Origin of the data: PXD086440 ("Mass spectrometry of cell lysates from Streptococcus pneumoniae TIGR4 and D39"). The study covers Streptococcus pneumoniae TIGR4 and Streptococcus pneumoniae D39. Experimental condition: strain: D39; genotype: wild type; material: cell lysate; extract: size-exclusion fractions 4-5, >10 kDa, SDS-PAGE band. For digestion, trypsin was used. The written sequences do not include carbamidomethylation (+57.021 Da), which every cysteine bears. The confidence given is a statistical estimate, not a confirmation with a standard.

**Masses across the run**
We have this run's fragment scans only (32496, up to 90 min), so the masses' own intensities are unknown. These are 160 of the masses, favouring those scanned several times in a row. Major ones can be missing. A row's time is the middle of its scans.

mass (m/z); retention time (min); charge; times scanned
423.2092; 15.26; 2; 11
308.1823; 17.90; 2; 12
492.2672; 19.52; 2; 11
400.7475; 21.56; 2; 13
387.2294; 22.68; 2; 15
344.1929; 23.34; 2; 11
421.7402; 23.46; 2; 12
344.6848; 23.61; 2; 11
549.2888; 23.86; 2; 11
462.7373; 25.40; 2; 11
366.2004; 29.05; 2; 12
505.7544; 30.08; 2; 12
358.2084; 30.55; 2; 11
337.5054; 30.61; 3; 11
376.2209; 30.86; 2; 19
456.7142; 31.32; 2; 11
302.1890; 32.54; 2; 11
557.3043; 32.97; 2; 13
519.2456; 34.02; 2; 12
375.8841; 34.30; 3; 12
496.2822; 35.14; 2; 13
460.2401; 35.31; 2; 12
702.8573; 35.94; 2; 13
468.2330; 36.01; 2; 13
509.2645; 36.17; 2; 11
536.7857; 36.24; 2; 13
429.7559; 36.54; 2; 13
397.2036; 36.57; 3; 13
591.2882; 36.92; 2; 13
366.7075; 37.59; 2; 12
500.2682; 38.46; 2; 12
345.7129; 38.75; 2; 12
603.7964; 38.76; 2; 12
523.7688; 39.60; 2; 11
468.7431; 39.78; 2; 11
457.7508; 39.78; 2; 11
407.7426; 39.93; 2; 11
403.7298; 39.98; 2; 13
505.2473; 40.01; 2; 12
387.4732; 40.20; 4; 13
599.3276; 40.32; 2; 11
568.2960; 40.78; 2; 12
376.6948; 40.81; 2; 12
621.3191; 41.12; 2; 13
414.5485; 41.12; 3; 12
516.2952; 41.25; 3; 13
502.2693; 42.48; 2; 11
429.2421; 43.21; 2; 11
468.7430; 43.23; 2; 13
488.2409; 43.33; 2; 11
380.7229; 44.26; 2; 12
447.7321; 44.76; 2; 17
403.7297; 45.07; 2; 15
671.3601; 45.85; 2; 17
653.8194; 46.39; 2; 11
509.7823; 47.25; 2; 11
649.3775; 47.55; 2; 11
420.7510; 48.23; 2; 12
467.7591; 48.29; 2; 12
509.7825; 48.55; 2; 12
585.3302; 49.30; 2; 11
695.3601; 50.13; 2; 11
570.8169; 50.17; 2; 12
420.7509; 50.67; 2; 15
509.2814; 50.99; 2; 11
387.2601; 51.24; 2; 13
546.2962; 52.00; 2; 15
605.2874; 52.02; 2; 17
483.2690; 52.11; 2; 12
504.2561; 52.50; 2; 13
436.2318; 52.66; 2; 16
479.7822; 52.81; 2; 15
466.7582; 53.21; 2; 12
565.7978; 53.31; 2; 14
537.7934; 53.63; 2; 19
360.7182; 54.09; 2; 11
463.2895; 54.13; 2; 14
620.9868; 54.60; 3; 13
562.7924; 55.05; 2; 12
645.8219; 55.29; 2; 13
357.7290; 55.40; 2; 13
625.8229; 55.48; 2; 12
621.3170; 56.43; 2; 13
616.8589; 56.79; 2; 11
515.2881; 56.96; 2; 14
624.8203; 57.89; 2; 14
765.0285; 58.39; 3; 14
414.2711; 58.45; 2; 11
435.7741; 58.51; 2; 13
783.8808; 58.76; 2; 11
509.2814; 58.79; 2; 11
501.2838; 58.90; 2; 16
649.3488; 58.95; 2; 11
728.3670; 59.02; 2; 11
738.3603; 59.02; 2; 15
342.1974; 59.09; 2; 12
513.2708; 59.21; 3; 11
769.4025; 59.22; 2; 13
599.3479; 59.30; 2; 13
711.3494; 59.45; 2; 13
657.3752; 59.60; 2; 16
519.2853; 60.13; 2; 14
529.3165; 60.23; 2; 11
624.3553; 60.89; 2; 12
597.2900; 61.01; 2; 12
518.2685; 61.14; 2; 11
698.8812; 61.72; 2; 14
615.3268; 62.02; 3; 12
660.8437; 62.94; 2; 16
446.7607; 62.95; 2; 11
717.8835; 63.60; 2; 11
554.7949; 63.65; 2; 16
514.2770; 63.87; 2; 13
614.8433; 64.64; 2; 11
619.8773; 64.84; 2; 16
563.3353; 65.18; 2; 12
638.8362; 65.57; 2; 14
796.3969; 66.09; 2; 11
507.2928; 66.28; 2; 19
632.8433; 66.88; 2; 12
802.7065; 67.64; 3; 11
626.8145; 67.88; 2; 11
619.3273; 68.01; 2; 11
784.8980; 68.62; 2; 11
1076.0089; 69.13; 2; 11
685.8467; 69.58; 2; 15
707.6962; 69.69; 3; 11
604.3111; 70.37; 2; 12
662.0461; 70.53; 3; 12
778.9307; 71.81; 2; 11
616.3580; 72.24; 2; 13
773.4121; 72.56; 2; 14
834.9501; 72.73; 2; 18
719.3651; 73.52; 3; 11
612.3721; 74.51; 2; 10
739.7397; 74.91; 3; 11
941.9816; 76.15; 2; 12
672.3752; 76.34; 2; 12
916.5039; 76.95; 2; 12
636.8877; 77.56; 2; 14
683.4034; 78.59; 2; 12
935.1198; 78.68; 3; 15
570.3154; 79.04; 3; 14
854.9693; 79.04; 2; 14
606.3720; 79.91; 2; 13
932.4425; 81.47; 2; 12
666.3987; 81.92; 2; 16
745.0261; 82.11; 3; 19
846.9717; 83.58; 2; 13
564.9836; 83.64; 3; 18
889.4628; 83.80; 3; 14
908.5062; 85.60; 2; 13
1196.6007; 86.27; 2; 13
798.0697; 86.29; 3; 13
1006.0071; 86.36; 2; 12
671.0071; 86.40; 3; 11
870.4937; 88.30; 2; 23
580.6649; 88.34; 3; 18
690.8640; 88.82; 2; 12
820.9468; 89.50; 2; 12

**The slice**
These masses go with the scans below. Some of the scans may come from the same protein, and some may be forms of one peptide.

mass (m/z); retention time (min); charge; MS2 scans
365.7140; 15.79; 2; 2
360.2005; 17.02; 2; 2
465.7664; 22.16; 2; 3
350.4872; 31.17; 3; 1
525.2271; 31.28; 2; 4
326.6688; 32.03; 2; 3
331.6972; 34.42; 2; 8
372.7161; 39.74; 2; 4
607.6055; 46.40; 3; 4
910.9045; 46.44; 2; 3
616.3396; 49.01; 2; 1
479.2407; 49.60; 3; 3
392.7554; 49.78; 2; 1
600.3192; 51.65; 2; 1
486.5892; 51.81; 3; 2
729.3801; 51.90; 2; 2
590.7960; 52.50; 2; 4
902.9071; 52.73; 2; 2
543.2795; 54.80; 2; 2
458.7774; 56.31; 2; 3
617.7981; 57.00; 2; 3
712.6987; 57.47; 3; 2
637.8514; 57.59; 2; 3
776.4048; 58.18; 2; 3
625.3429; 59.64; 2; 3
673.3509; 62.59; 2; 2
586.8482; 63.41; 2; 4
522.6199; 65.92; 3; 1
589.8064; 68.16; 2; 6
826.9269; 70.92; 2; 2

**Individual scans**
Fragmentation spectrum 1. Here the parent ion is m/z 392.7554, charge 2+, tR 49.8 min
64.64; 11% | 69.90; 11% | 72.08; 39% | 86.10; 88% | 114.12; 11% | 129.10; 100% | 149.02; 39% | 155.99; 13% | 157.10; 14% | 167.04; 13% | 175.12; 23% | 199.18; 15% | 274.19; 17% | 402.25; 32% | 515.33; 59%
Candidate peptides:
1) GVILQVR | probable
Source protein: Elongation factor 4 (lepA, Q97QK5)
Marked peaks: y1+ at 175.12, y2+ at 274.19, y3+ at 402.25, y4+ at 515.33, b2+ at 157.10, a2+ at 129.10, V immonium at 72.08, L/I immonium at 86.10

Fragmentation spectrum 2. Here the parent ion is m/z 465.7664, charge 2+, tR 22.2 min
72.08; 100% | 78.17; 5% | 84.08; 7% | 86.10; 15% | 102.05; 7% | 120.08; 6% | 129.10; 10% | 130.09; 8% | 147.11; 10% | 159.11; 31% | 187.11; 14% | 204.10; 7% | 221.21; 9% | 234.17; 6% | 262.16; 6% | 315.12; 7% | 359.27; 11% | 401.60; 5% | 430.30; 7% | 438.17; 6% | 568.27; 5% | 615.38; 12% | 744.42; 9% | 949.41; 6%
Candidate peptides:
1) VSEGQALVK | secure
Source protein: Efflux transporter, RND family protein, MFP subunit (SPD_0686, A0A0H2ZLT7)
Marked peaks: y1+ at 147.11, y3+ at 359.27, y4+ at 430.30, y6+ at 615.38, y7+ at 744.42, b2+ at 187.11, y1-H2O+ at 129.10, y1-NH3+ at 130.09, a2+ at 159.11, V immonium at 72.08, K-NH3 immonium at 84.08, L/I immonium at 86.10, E immonium at 102.05

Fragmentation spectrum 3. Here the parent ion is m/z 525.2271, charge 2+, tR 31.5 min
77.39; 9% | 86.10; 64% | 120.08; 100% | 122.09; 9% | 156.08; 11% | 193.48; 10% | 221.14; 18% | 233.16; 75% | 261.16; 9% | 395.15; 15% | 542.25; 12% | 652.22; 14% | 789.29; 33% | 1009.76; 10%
Candidate peptides:
1) FISCDRDH | probable
Source protein: Transcriptional regulator, GntR family protein (SPD_0064, A0A0H2ZMA3)
Marked peaks: y1+ at 156.08, y6+ at 789.29, y6++ at 395.15, b2+ at 261.16, a2+ at 233.16, L/I immonium at 86.10, F immonium at 120.08

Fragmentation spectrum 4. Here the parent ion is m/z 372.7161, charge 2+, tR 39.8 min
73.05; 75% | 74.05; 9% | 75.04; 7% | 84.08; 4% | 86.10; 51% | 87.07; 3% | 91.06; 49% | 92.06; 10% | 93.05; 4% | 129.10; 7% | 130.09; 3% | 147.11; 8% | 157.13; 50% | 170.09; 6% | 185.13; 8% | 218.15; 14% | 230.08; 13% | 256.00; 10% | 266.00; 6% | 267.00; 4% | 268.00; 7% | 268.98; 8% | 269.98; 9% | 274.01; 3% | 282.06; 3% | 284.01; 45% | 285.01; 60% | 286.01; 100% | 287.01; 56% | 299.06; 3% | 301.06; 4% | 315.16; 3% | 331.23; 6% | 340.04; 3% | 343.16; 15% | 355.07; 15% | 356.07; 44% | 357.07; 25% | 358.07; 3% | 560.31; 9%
Candidate peptides:
1) ALNDLAK | uncertain
Source protein: Transcriptional regulator, GntR family protein (SPD_0064, A0A0H2ZMA3), if the peptide is right
Marked peaks: y1+ at 147.11, y2+ at 218.15, y3+ at 331.23, y5+ at 560.31, b2+ at 185.13, y1-H2O+ at 129.10, y1-NH3+ at 130.09, a2+ at 157.13, K-NH3 immonium at 84.08, L/I immonium at 86.10

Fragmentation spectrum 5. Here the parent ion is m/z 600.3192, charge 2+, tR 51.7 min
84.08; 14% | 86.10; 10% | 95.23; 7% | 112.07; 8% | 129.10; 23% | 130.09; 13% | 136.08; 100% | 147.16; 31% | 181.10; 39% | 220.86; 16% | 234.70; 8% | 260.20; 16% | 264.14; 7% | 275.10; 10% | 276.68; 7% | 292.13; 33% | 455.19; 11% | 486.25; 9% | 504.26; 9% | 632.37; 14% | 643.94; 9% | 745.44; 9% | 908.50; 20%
Candidate peptides:
1) YQYIKDELK | secure
Source protein: Transcriptional regulator, GntR family protein (SPD_0064, A0A0H2ZMA3)
Marked peaks: y2+ at 260.20, y5+ at 632.37, y6+ at 745.44, y7+ at 908.50, b2+ at 292.13, b3+ at 455.19, y1-H2O+ at 129.10, y1-NH3+ at 130.09, y4-H2O+ at 486.25, b2-NH3+ at 275.10, a2+ at 264.14, K-NH3 immonium at 84.08, L/I immonium at 86.10, Y immonium at 136.08

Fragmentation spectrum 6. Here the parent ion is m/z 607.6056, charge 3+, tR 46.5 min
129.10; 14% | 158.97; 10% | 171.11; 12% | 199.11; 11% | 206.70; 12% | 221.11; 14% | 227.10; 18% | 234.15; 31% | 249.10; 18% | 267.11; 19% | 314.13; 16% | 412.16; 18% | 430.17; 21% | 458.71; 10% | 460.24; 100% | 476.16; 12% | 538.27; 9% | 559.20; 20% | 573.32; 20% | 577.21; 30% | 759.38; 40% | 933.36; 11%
Candidate peptides:
1) EHYM(ox)PTSAEGELPESK | probable
Source protein: Glycine--tRNA ligase beta subunit (glyS, Q04JM8)
Marked peaks: y2+ at 234.15, y4+ at 460.24, y5+ at 573.32, y7+ at 759.38, b2+ at 267.11, b3+ at 430.17, b4+ at 577.21, y1-H2O+ at 129.10, b2-H2O+ at 249.10, b3-H2O+ at 412.16, b4-H2O+ at 559.20, internal-PE at 227.10

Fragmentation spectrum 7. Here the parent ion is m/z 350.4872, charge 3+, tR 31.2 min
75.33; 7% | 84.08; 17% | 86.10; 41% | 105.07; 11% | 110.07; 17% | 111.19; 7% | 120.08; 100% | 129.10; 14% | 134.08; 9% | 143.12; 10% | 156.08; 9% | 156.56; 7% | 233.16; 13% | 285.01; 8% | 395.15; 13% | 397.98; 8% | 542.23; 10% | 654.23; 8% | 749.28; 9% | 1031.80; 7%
Candidate peptides:
1) FISCDRDH | probable
Source protein: Transcriptional regulator, GntR family protein (SPD_0064, A0A0H2ZMA3)
Marked peaks: y1+ at 156.08, y4+ at 542.23, y6++ at 395.15, a2+ at 233.16, L/I immonium at 86.10, H immonium at 110.07, F immonium at 120.08

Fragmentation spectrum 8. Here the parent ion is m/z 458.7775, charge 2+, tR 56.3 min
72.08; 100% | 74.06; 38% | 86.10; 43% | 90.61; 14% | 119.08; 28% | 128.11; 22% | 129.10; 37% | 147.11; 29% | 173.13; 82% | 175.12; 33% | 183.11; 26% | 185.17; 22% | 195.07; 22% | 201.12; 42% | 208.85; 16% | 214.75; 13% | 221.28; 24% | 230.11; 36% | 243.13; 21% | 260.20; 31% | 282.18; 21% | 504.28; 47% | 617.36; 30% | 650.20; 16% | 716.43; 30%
Candidate peptides:
1) VTVLSIER | secure
Source protein: Transcriptional regulator, GntR family protein (SPD_0064, A0A0H2ZMA3)
Marked peaks: y1+ at 175.12, y4+ at 504.28, y5+ at 617.36, y6+ at 716.43, b2+ at 201.12, b2-H2O+ at 183.11, b3-H2O+ at 282.18, a2+ at 173.13, internal-IE at 243.13, V immonium at 72.08, T immonium at 74.06, L/I immonium at 86.10

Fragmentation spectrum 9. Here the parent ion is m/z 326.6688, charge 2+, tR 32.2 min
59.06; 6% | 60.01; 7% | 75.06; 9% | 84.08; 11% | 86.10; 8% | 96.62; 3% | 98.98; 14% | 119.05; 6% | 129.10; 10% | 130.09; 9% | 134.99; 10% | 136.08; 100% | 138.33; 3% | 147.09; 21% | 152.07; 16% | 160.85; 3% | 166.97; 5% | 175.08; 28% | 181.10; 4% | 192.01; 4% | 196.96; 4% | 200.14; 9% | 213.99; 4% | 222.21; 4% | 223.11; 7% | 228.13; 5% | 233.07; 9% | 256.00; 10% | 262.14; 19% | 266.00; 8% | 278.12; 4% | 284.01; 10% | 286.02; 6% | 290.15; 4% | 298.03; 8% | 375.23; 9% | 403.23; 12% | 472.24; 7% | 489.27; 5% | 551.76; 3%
Candidate peptides: no peptide assigned

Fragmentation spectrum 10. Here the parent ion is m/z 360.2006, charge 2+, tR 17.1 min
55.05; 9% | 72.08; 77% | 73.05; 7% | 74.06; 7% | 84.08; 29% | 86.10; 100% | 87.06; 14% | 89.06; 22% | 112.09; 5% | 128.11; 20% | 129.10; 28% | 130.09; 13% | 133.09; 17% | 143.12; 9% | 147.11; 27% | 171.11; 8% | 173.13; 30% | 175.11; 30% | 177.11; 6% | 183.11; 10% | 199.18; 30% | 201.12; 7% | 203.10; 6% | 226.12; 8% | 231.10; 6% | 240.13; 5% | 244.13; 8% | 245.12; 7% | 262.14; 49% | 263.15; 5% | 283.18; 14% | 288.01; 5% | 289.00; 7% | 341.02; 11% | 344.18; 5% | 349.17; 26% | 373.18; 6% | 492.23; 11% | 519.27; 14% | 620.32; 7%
Candidate peptides:
1) VTGLSDK | secure
Source protein: Glycine--tRNA ligase beta subunit (glyS, Q04JM8)
Marked peaks: y1+ at 147.11, y2+ at 262.14, y3+ at 349.17, y5+ at 519.27, y6+ at 620.32, b2+ at 201.12, y1-H2O+ at 129.10, y1-NH3+ at 130.09, y2-H2O+ at 244.13, y2-NH3+ at 245.12, b2-H2O+ at 183.11, b3-H2O+ at 240.13, a2+ at 173.13, internal-GL-CO at 143.12, internal-GL at 171.11, V immonium at 72.08, T immonium at 74.06, K-NH3 immonium at 84.08, L/I immonium at 86.10

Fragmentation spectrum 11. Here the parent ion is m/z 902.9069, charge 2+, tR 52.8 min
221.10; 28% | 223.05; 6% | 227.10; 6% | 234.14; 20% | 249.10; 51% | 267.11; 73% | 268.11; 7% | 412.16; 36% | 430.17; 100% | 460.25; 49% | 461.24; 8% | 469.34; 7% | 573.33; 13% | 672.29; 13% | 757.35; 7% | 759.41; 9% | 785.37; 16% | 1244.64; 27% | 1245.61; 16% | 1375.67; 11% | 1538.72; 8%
Relative to scan 6, this peptide measures about 16.00 Da lighter. Recurring here: that scan's b2+, b3+, y2+, y4+ and y5+.
Candidate peptides:
1) EHYMPTSAEGELPESK | probable
Source protein: Glycine--tRNA ligase beta subunit (glyS, Q04JM8)
Marked peaks: y2+ at 234.14, y4+ at 460.25, y5+ at 573.33, y13+ at 1375.67, y14+ at 1538.72, b2+ at 267.11, b3+ at 430.17, b2-H2O+ at 249.10, b3-H2O+ at 412.16, internal-PE at 227.10

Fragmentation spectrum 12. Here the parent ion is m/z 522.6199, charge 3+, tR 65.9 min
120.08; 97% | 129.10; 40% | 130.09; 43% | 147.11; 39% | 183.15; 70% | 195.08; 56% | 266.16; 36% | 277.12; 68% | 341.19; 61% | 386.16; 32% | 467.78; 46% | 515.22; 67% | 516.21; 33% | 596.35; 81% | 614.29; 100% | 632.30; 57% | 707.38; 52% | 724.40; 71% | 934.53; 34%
Candidate peptides:
1) QQFEVPIQAAIGHK | probable
Source protein: Elongation factor 4 (lepA, Q97QK5)
Marked peaks: y1+ at 147.11, y3+ at 341.19, y6+ at 596.35, y7+ at 724.40, y9++ at 467.78, b5+ at 632.30, y1-H2O+ at 129.10, y1-NH3+ at 130.09, y2-H2O+ at 266.16, y7-NH3+ at 707.38, b4-H2O+ at 515.22, b4-NH3+ at 516.21, b5-H2O+ at 614.29, internal-FE at 277.12, F immonium at 120.08

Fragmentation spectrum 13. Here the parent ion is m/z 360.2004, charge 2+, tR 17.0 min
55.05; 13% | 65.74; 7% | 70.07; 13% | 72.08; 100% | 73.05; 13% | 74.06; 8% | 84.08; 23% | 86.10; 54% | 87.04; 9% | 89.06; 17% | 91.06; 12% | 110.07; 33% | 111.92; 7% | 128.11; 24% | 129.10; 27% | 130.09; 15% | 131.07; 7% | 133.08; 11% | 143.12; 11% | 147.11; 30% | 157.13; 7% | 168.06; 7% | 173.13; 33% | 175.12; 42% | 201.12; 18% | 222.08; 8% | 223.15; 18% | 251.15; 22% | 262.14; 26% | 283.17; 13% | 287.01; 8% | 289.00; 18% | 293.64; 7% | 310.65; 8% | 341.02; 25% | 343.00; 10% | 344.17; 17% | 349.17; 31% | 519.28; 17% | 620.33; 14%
Same precursor as scan 10 and at about the same time. The peaks in common include scan 10's b2+, y1+, y2+, y3+, y5+ and y6+.
Candidate peptides:
1) VTGLSDK | probable
Source protein: Glycine--tRNA ligase beta subunit (glyS, Q04JM8)
Marked peaks: y1+ at 147.11, y2+ at 262.14, y3+ at 349.17, y5+ at 519.28, y6+ at 620.33, b2+ at 201.12, y1-H2O+ at 129.10, y1-NH3+ at 130.09, a2+ at 173.13, V immonium at 72.08, T immonium at 74.06, K-NH3 immonium at 84.08, L/I immonium at 86.10

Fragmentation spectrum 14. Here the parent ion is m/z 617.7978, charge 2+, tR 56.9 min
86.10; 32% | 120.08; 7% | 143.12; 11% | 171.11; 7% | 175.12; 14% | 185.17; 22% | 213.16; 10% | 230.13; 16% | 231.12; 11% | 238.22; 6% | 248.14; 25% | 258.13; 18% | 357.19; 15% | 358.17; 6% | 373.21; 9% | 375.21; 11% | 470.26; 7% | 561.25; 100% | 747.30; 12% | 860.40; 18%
Candidate peptides:
1) QFVIADPCER | probable
Source protein: Glycine--tRNA ligase beta subunit (glyS, Q04JM8)
Marked peaks: y1+ at 175.12, y4+ at 561.25, y6+ at 747.30, y7+ at 860.40, b3+ at 375.21, b2-H2O+ at 258.13, b3-H2O+ at 357.19, b3-NH3+ at 358.17, a2+ at 248.14, internal-VI-CO at 185.17, internal-VI at 213.16, L/I immonium at 86.10, F immonium at 120.08

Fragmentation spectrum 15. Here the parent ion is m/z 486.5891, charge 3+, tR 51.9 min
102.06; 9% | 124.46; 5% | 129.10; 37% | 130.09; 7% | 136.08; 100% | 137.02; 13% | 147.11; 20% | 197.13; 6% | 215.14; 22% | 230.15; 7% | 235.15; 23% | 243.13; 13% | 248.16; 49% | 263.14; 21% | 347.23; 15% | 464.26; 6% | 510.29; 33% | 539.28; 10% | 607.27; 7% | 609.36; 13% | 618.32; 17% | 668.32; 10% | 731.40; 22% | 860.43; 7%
Candidate peptides:
1) EIKGEEYVYVTK | secure
Source protein: Glycine--tRNA ligase beta subunit (glyS, Q04JM8)
Marked peaks: y1+ at 147.11, y2+ at 248.16, y3+ at 347.23, y4+ at 510.29, y5+ at 609.36, b2+ at 243.13, y1-H2O+ at 129.10, y1-NH3+ at 130.09, y2-H2O+ at 230.15, b5-H2O+ at 539.28, b6-H2O+ at 668.32, a1+ at 102.06, a2+ at 215.14, internal-YV at 263.14, Y immonium at 136.08

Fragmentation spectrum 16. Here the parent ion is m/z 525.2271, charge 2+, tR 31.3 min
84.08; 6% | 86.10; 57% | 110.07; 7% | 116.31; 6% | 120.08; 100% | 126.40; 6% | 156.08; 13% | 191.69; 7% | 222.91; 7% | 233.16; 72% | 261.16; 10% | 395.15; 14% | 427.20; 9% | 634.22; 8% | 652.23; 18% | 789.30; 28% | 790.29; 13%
The same precursor as scan 3 and at about the same time. Recurring here: that scan's y1+, y6+ and y6++.
Candidate peptides:
1) FISCDRDH | probable
Source protein: Transcriptional regulator, GntR family protein (SPD_0064, A0A0H2ZMA3)
Marked peaks: y1+ at 156.08, y3+ at 427.20, y6+ at 789.30, y6++ at 395.15, b2+ at 261.16, a2+ at 233.16, L/I immonium at 86.10, H immonium at 110.07, F immonium at 120.08

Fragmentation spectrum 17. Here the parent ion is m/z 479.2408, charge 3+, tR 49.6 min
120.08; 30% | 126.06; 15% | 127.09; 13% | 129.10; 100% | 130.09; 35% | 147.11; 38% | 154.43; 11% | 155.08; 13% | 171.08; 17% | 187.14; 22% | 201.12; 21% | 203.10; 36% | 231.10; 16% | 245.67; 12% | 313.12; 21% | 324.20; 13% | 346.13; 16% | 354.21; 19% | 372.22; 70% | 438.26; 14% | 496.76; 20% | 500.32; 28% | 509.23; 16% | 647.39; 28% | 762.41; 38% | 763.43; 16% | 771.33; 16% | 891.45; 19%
Candidate peptides:
1) QSDLTEDFKGPAK | secure
Source protein: Glycine--tRNA ligase beta subunit (glyS, Q04JM8)
Marked peaks: y1+ at 147.11, y4+ at 372.22, y5+ at 500.32, y6+ at 647.39, y6++ at 324.20, y7+ at 762.41, y8+ at 891.45, y9++ at 496.76, y1-H2O+ at 129.10, y1-NH3+ at 130.09, y2-NH3+ at 201.12, b3-H2O+ at 313.12, internal-GP-CO at 127.09, internal-GP at 155.08, internal-TE-CO at 203.10, internal-TE at 231.10, F immonium at 120.08

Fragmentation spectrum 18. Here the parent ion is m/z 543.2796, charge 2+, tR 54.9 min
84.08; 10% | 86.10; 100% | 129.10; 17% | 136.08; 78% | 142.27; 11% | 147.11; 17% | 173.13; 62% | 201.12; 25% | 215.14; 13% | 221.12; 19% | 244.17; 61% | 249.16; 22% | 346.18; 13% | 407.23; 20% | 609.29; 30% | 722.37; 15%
Candidate peptides:
1) LSYISDYPK | probable
2) ISYISDYPK | outside chance
The I/L forms fit the peaks equally well.
Source protein: Efflux transporter, RND family protein, MFP subunit (SPD_0686, A0A0H2ZLT7)
Marked peaks under the best match: y1+ at 147.11, y2+ at 244.17, y3+ at 407.23, y5+ at 609.29, y6+ at 722.37, b2+ at 201.12, y1-H2O+ at 129.10, b3-H2O+ at 346.18, a2+ at 173.13, K-NH3 immonium at 84.08, L/I immonium at 86.10, Y immonium at 136.08

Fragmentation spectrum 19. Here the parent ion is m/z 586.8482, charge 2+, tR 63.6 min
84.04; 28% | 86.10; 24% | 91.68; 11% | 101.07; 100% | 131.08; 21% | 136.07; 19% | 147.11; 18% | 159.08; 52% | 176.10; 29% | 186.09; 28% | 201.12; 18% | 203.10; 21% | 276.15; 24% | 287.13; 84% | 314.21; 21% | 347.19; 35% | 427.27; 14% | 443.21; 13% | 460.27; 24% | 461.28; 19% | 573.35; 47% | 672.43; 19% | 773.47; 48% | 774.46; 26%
Candidate peptides:
1) TGQITVLLAEK | secure
Source protein: Glycine--tRNA ligase beta subunit (glyS, Q04JM8)
Marked peaks: y1+ at 147.11, y2+ at 276.15, y3+ at 347.19, y4+ at 460.27, y5+ at 573.35, y6+ at 672.43, y7+ at 773.47, b2+ at 159.08, b3+ at 287.13, a2+ at 131.08, internal-GQ at 186.09, internal-TV at 201.12, E-H2O immonium at 84.04, L/I immonium at 86.10, Q immonium at 101.07

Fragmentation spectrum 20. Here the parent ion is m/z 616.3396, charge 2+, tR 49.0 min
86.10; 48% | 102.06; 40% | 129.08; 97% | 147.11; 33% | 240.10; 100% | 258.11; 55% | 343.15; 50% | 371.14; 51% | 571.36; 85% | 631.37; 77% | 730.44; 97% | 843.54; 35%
Candidate peptides:
1) EQMIVDQIKK | secure
Source protein: Glycine--tRNA ligase beta subunit (glyS, Q04JM8)
Marked peaks: y1+ at 147.11, y5+ at 631.37, y6+ at 730.44, y7+ at 843.54, b2+ at 258.11, b2-H2O+ at 240.10, b3-H2O+ at 371.14, a1+ at 102.06, L/I immonium at 86.10

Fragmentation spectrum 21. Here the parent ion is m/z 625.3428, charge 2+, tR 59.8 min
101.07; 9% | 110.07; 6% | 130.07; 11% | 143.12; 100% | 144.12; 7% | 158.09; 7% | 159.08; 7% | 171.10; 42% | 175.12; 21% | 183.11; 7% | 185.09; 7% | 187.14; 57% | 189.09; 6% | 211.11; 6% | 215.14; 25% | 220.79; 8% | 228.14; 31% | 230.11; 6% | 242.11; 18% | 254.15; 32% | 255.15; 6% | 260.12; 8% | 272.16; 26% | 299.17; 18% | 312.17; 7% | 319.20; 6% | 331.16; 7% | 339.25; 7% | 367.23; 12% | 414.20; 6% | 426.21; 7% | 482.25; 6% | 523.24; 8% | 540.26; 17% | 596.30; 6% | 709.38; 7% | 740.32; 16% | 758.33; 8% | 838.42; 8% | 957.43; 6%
Candidate peptides:
1) LNAIELNYTAK | probable
Source protein: Elongation factor 4 (lepA, Q97QK5)
Marked peaks: y3+ at 319.20, y5+ at 596.30, y6+ at 709.38, y7+ at 838.42, b2+ at 228.14, b3+ at 299.17, b2-NH3+ at 211.11

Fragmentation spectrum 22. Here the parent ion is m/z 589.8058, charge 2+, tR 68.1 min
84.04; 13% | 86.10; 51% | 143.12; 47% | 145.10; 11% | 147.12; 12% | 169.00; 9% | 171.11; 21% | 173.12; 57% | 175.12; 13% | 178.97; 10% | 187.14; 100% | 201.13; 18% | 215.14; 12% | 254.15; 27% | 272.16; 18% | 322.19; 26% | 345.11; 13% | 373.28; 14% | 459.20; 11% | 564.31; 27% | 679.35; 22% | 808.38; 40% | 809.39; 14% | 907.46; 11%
Candidate peptides:
1) GLTVEDIEFR | secure
Source protein: Glycine--tRNA ligase beta subunit (glyS, Q04JM8)
Marked peaks: y1+ at 175.12, y2+ at 322.19, y4+ at 564.31, y5+ at 679.35, y6+ at 808.38, y7+ at 907.46, b2+ at 171.11, b3+ at 272.16, b3-H2O+ at 254.15, a2+ at 143.12, internal-LT-CO at 187.14, internal-LT at 215.14, E-H2O immonium at 84.04, L/I immonium at 86.10

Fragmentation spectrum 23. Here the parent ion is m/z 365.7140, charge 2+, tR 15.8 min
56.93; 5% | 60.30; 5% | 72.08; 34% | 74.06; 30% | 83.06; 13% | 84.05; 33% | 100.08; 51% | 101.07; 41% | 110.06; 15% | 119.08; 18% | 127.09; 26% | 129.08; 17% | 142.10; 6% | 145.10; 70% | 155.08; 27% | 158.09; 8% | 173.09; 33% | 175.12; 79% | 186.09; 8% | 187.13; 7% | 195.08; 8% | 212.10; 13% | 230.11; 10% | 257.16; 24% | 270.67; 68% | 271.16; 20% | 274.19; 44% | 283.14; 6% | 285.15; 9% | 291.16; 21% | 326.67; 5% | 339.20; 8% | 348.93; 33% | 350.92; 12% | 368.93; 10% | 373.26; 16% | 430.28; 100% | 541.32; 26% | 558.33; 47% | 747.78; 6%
Candidate peptides:
1) ATQGVVR | secure
Source protein: Glycine--tRNA ligase beta subunit (glyS, Q04JM8)
Marked peaks: y1+ at 175.12, y2+ at 274.19, y3+ at 373.26, y4+ at 430.28, y5+ at 558.33, b2+ at 173.09, y1-NH3+ at 158.09, y2-NH3+ at 257.16, y5-NH3+ at 541.32, b2-H2O+ at 155.08, b3-H2O+ at 283.14, a2+ at 145.10, internal-QG at 186.09, internal-TQ-H2O at 212.10, internal-TQ at 230.11, V immonium at 72.08, T immonium at 74.06, Q immonium at 101.07

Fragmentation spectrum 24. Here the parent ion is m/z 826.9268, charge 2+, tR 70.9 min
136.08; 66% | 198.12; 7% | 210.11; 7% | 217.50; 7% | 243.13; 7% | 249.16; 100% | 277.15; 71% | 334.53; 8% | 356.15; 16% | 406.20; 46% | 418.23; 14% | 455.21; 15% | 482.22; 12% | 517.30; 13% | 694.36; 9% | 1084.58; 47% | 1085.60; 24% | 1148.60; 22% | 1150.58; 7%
Candidate peptides:
1) YLEVPEEVLVTSM(ox)K | probable
Source protein: Glycine--tRNA ligase beta subunit (glyS, Q04JM8)
Marked peaks: y4+ at 482.22, y10+ at 1148.60, b2+ at 277.15, b3+ at 406.20, y4-CH4SO+ at 418.23, y5-CH4SO+ at 517.30, y10-CH4SO+ at 1084.58, a2+ at 249.16, internal-LE at 243.13, internal-PEE at 356.15, internal-EVPE at 455.21, Y immonium at 136.08

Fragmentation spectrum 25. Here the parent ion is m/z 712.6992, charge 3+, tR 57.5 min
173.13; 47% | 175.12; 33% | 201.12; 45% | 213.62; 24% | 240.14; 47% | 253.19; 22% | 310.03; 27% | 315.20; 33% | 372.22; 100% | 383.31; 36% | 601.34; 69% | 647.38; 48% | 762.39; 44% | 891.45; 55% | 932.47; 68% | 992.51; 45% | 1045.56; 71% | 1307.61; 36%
Against scan 17, the neutral mass is about 700.38 Da heavier. The peaks in common include that scan's y4+, y6+ and y8+.
Candidate peptides:
1) VTGLSDKQSDLTEDFKGPAK | probable
Source protein: Glycine--tRNA ligase beta subunit (glyS, Q04JM8)
Marked peaks: y3+ at 315.20, y4+ at 372.22, y6+ at 647.38, y8+ at 891.45, y9+ at 992.51, b2+ at 201.12, b3-H2O+ at 240.14, a2+ at 173.13

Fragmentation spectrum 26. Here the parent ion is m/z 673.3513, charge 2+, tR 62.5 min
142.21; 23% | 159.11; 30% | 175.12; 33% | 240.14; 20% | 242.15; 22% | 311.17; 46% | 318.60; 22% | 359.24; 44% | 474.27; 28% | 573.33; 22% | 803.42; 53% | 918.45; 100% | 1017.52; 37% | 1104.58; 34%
Candidate peptides:
1) AGLSVDETVDLAR | secure
Source protein: Glycine--tRNA ligase beta subunit (glyS, Q04JM8)
Marked peaks: y1+ at 175.12, y3+ at 359.24, y4+ at 474.27, y5+ at 573.33, y7+ at 803.42, y8+ at 918.45, y9+ at 1017.52, b3+ at 242.15, b4-H2O+ at 311.17

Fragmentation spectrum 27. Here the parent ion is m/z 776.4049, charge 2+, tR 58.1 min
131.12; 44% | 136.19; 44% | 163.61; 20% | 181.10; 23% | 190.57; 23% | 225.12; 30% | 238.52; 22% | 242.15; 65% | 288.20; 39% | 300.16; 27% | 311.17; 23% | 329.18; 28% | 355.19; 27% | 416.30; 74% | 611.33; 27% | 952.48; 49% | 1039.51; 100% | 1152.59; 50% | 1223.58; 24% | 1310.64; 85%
Candidate peptides:
1) IQSALSYEEDLRK | secure
Source protein: Glycine--tRNA ligase beta subunit (glyS, Q04JM8)
Marked peaks: y3+ at 416.30, y7+ at 952.48, y8+ at 1039.51, y9+ at 1152.59, b2+ at 242.15, b3+ at 329.18, b2-NH3+ at 225.12, b3-H2O+ at 311.17

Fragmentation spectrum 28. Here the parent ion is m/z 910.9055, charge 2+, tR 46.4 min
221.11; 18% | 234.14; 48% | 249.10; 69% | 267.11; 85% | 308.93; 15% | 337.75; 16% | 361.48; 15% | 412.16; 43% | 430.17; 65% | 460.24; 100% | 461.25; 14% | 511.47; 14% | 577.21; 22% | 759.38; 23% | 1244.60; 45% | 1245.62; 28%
The same neutral mass as scan 6, at another charge and at about the same time. The peaks in common include that scan's b2+, b3+, b4+, y2+, y4+ and y7+.
Candidate peptides:
1) EHYM(ox)PTSAEGELPESK | probable
Source protein: Glycine--tRNA ligase beta subunit (glyS, Q04JM8)
Marked peaks: y2+ at 234.14, y4+ at 460.24, y7+ at 759.38, y12+ at 1244.60, b2+ at 267.11, b3+ at 430.17, b4+ at 577.21, b2-H2O+ at 249.10, b3-H2O+ at 412.16

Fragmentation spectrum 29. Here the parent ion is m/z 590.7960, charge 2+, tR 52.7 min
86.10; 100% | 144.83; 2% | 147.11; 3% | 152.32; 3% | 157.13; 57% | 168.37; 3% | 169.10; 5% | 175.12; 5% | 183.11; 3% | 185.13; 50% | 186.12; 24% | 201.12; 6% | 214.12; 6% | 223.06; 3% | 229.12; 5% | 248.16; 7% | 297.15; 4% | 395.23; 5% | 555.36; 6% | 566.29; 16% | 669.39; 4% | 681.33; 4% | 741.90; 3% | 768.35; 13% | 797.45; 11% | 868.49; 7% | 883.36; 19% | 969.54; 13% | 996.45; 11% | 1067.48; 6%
Candidate peptides:
1) IALDSDGNFTK | secure
Source protein: Glycine--tRNA ligase beta subunit (glyS, Q04JM8)
Marked peaks: y1+ at 147.11, y2+ at 248.16, y3+ at 395.23, y5+ at 566.29, y6+ at 681.33, y7+ at 768.35, y8+ at 883.36, y9+ at 996.45, y10+ at 1067.48, b2+ at 185.13, a2+ at 157.13, internal-LD-CO at 201.12, internal-LD at 229.12, L/I immonium at 86.10

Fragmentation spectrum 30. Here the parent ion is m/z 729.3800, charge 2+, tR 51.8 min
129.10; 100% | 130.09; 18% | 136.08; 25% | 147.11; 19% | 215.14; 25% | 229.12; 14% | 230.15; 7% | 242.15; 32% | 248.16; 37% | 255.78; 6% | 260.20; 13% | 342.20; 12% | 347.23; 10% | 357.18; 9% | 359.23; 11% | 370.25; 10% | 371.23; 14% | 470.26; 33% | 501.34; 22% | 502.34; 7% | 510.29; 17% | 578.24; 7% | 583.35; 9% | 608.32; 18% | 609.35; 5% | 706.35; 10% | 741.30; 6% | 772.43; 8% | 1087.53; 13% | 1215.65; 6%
The same neutral mass as scan 15, at another charge and at about the same time. The peaks in common include scan 15's y1+, y2+, y3+ and y4+.
Candidate peptides:
1) EIKGEEYVYVTK | secure
Source protein: Glycine--tRNA ligase beta subunit (glyS, Q04JM8)
Marked peaks: y1+ at 147.11, y2+ at 248.16, y3+ at 347.23, y4+ at 510.29, y6+ at 772.43, y9+ at 1087.53, y10+ at 1215.65, y10++ at 608.32, b3+ at 371.23, y2-H2O+ at 230.15, a2+ at 215.14, Y immonium at 136.08

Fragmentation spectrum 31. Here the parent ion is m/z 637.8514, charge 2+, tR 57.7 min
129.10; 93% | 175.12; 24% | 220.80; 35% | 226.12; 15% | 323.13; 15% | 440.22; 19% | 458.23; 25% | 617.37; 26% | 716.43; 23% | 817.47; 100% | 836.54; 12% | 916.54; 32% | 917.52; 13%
Against scan 8, the neutral mass is about 358.15 Da heavier. The peaks in common include that scan's y1+, y5+ and y6+.
Candidate peptides:
1) DDKVTVLSIER | secure
Source protein: Transcriptional regulator, GntR family protein (SPD_0064, A0A0H2ZMA3)
Marked peaks: y1+ at 175.12, y5+ at 617.37, y6+ at 716.43, y7+ at 817.47, y8+ at 916.54, b4+ at 458.23, b4-H2O+ at 440.22

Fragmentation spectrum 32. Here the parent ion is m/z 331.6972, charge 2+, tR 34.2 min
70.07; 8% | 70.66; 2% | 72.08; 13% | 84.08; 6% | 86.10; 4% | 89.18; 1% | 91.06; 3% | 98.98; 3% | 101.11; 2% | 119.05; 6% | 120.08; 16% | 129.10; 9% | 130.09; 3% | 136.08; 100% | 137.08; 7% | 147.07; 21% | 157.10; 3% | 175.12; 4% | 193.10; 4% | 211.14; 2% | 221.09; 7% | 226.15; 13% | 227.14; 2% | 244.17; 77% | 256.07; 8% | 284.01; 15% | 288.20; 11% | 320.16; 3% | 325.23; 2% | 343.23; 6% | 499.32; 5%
Candidate peptides: unknown

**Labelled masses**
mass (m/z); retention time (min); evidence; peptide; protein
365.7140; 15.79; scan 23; ATQGVVR; glyS
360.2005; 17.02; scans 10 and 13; VTGLSDK; glyS
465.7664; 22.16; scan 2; VSEGQALVK; Efflux transporter, RND family protein, MFP subunit (A0A0H2ZLT7)
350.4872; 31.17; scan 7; FISCDRDH; Transcriptional regulator, GntR family protein (A0A0H2ZMA3)
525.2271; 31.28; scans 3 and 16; FISCDRDH; Transcriptional regulator, GntR family protein (A0A0H2ZMA3)
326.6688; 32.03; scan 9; unassigned; -
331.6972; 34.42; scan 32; unassigned; -
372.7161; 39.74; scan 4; ALNDLAK (only a guess); Transcriptional regulator, GntR family protein (A0A0H2ZMA3), if the peptide is right
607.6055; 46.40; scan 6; EHYM(ox)PTSAEGELPESK; glyS
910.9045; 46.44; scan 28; EHYM(ox)PTSAEGELPESK; glyS
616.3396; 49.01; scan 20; EQMIVDQIKK; glyS
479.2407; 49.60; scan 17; QSDLTEDFKGPAK; glyS
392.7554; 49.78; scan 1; GVILQVR; lepA
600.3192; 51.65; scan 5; YQYIKDELK; Transcriptional regulator, GntR family protein (A0A0H2ZMA3)
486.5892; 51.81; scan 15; EIKGEEYVYVTK; glyS
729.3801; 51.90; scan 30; EIKGEEYVYVTK; glyS
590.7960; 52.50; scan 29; IALDSDGNFTK; glyS
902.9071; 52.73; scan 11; EHYMPTSAEGELPESK; glyS
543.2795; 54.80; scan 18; LSYISDYPK; Efflux transporter, RND family protein, MFP subunit (A0A0H2ZLT7)
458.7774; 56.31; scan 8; VTVLSIER; Transcriptional regulator, GntR family protein (A0A0H2ZMA3)
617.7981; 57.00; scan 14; QFVIADPCER; glyS
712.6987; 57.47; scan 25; VTGLSDKQSDLTEDFKGPAK; glyS
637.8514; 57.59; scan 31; DDKVTVLSIER; Transcriptional regulator, GntR family protein (A0A0H2ZMA3)
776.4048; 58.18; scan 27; IQSALSYEEDLRK; glyS
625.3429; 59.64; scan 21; LNAIELNYTAK; lepA
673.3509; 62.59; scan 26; AGLSVDETVDLAR; glyS
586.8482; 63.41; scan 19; TGQITVLLAEK; glyS
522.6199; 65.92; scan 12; QQFEVPIQAAIGHK; lepA
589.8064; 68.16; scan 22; GLTVEDIEFR; glyS
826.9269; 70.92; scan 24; YLEVPEEVLVTSM(ox)K; glyS

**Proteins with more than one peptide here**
- Scans 1, 12 and 21: 3 peptides of Elongation factor 4 (lepA, Q97QK5). These scans cover residues 65-75, 214-220 and 532-545 of its 607 residues.
- Scans 2 and 18: 2 peptides of Efflux transporter, RND family protein, MFP subunit (SPD_0686, A0A0H2ZLT7). These scans cover residues 94-102 and 270-278 of its 399 residues.
- Scans 3, 5, 7, 8, 16 and 31: 4 peptides of Transcriptional regulator, GntR family protein (SPD_0064, A0A0H2ZMA3). These scans cover residues 15-23, 98-108 and 240-247 of its 247 residues. Scan 4 may belong here too.
- Scans 6, 10, 11, 13, 14, 15, 17, 19, 20, 22, 23, 24, 25, 26, 27, 28, 29 and 30: 14 peptides of Glycine--tRNA ligase beta subunit (glyS, Q04JM8). These scans cover residues 57-76, 78-88, 98-119, 196-228, 265-278, 364-387, 431-446 and 482-488 of its 678 residues.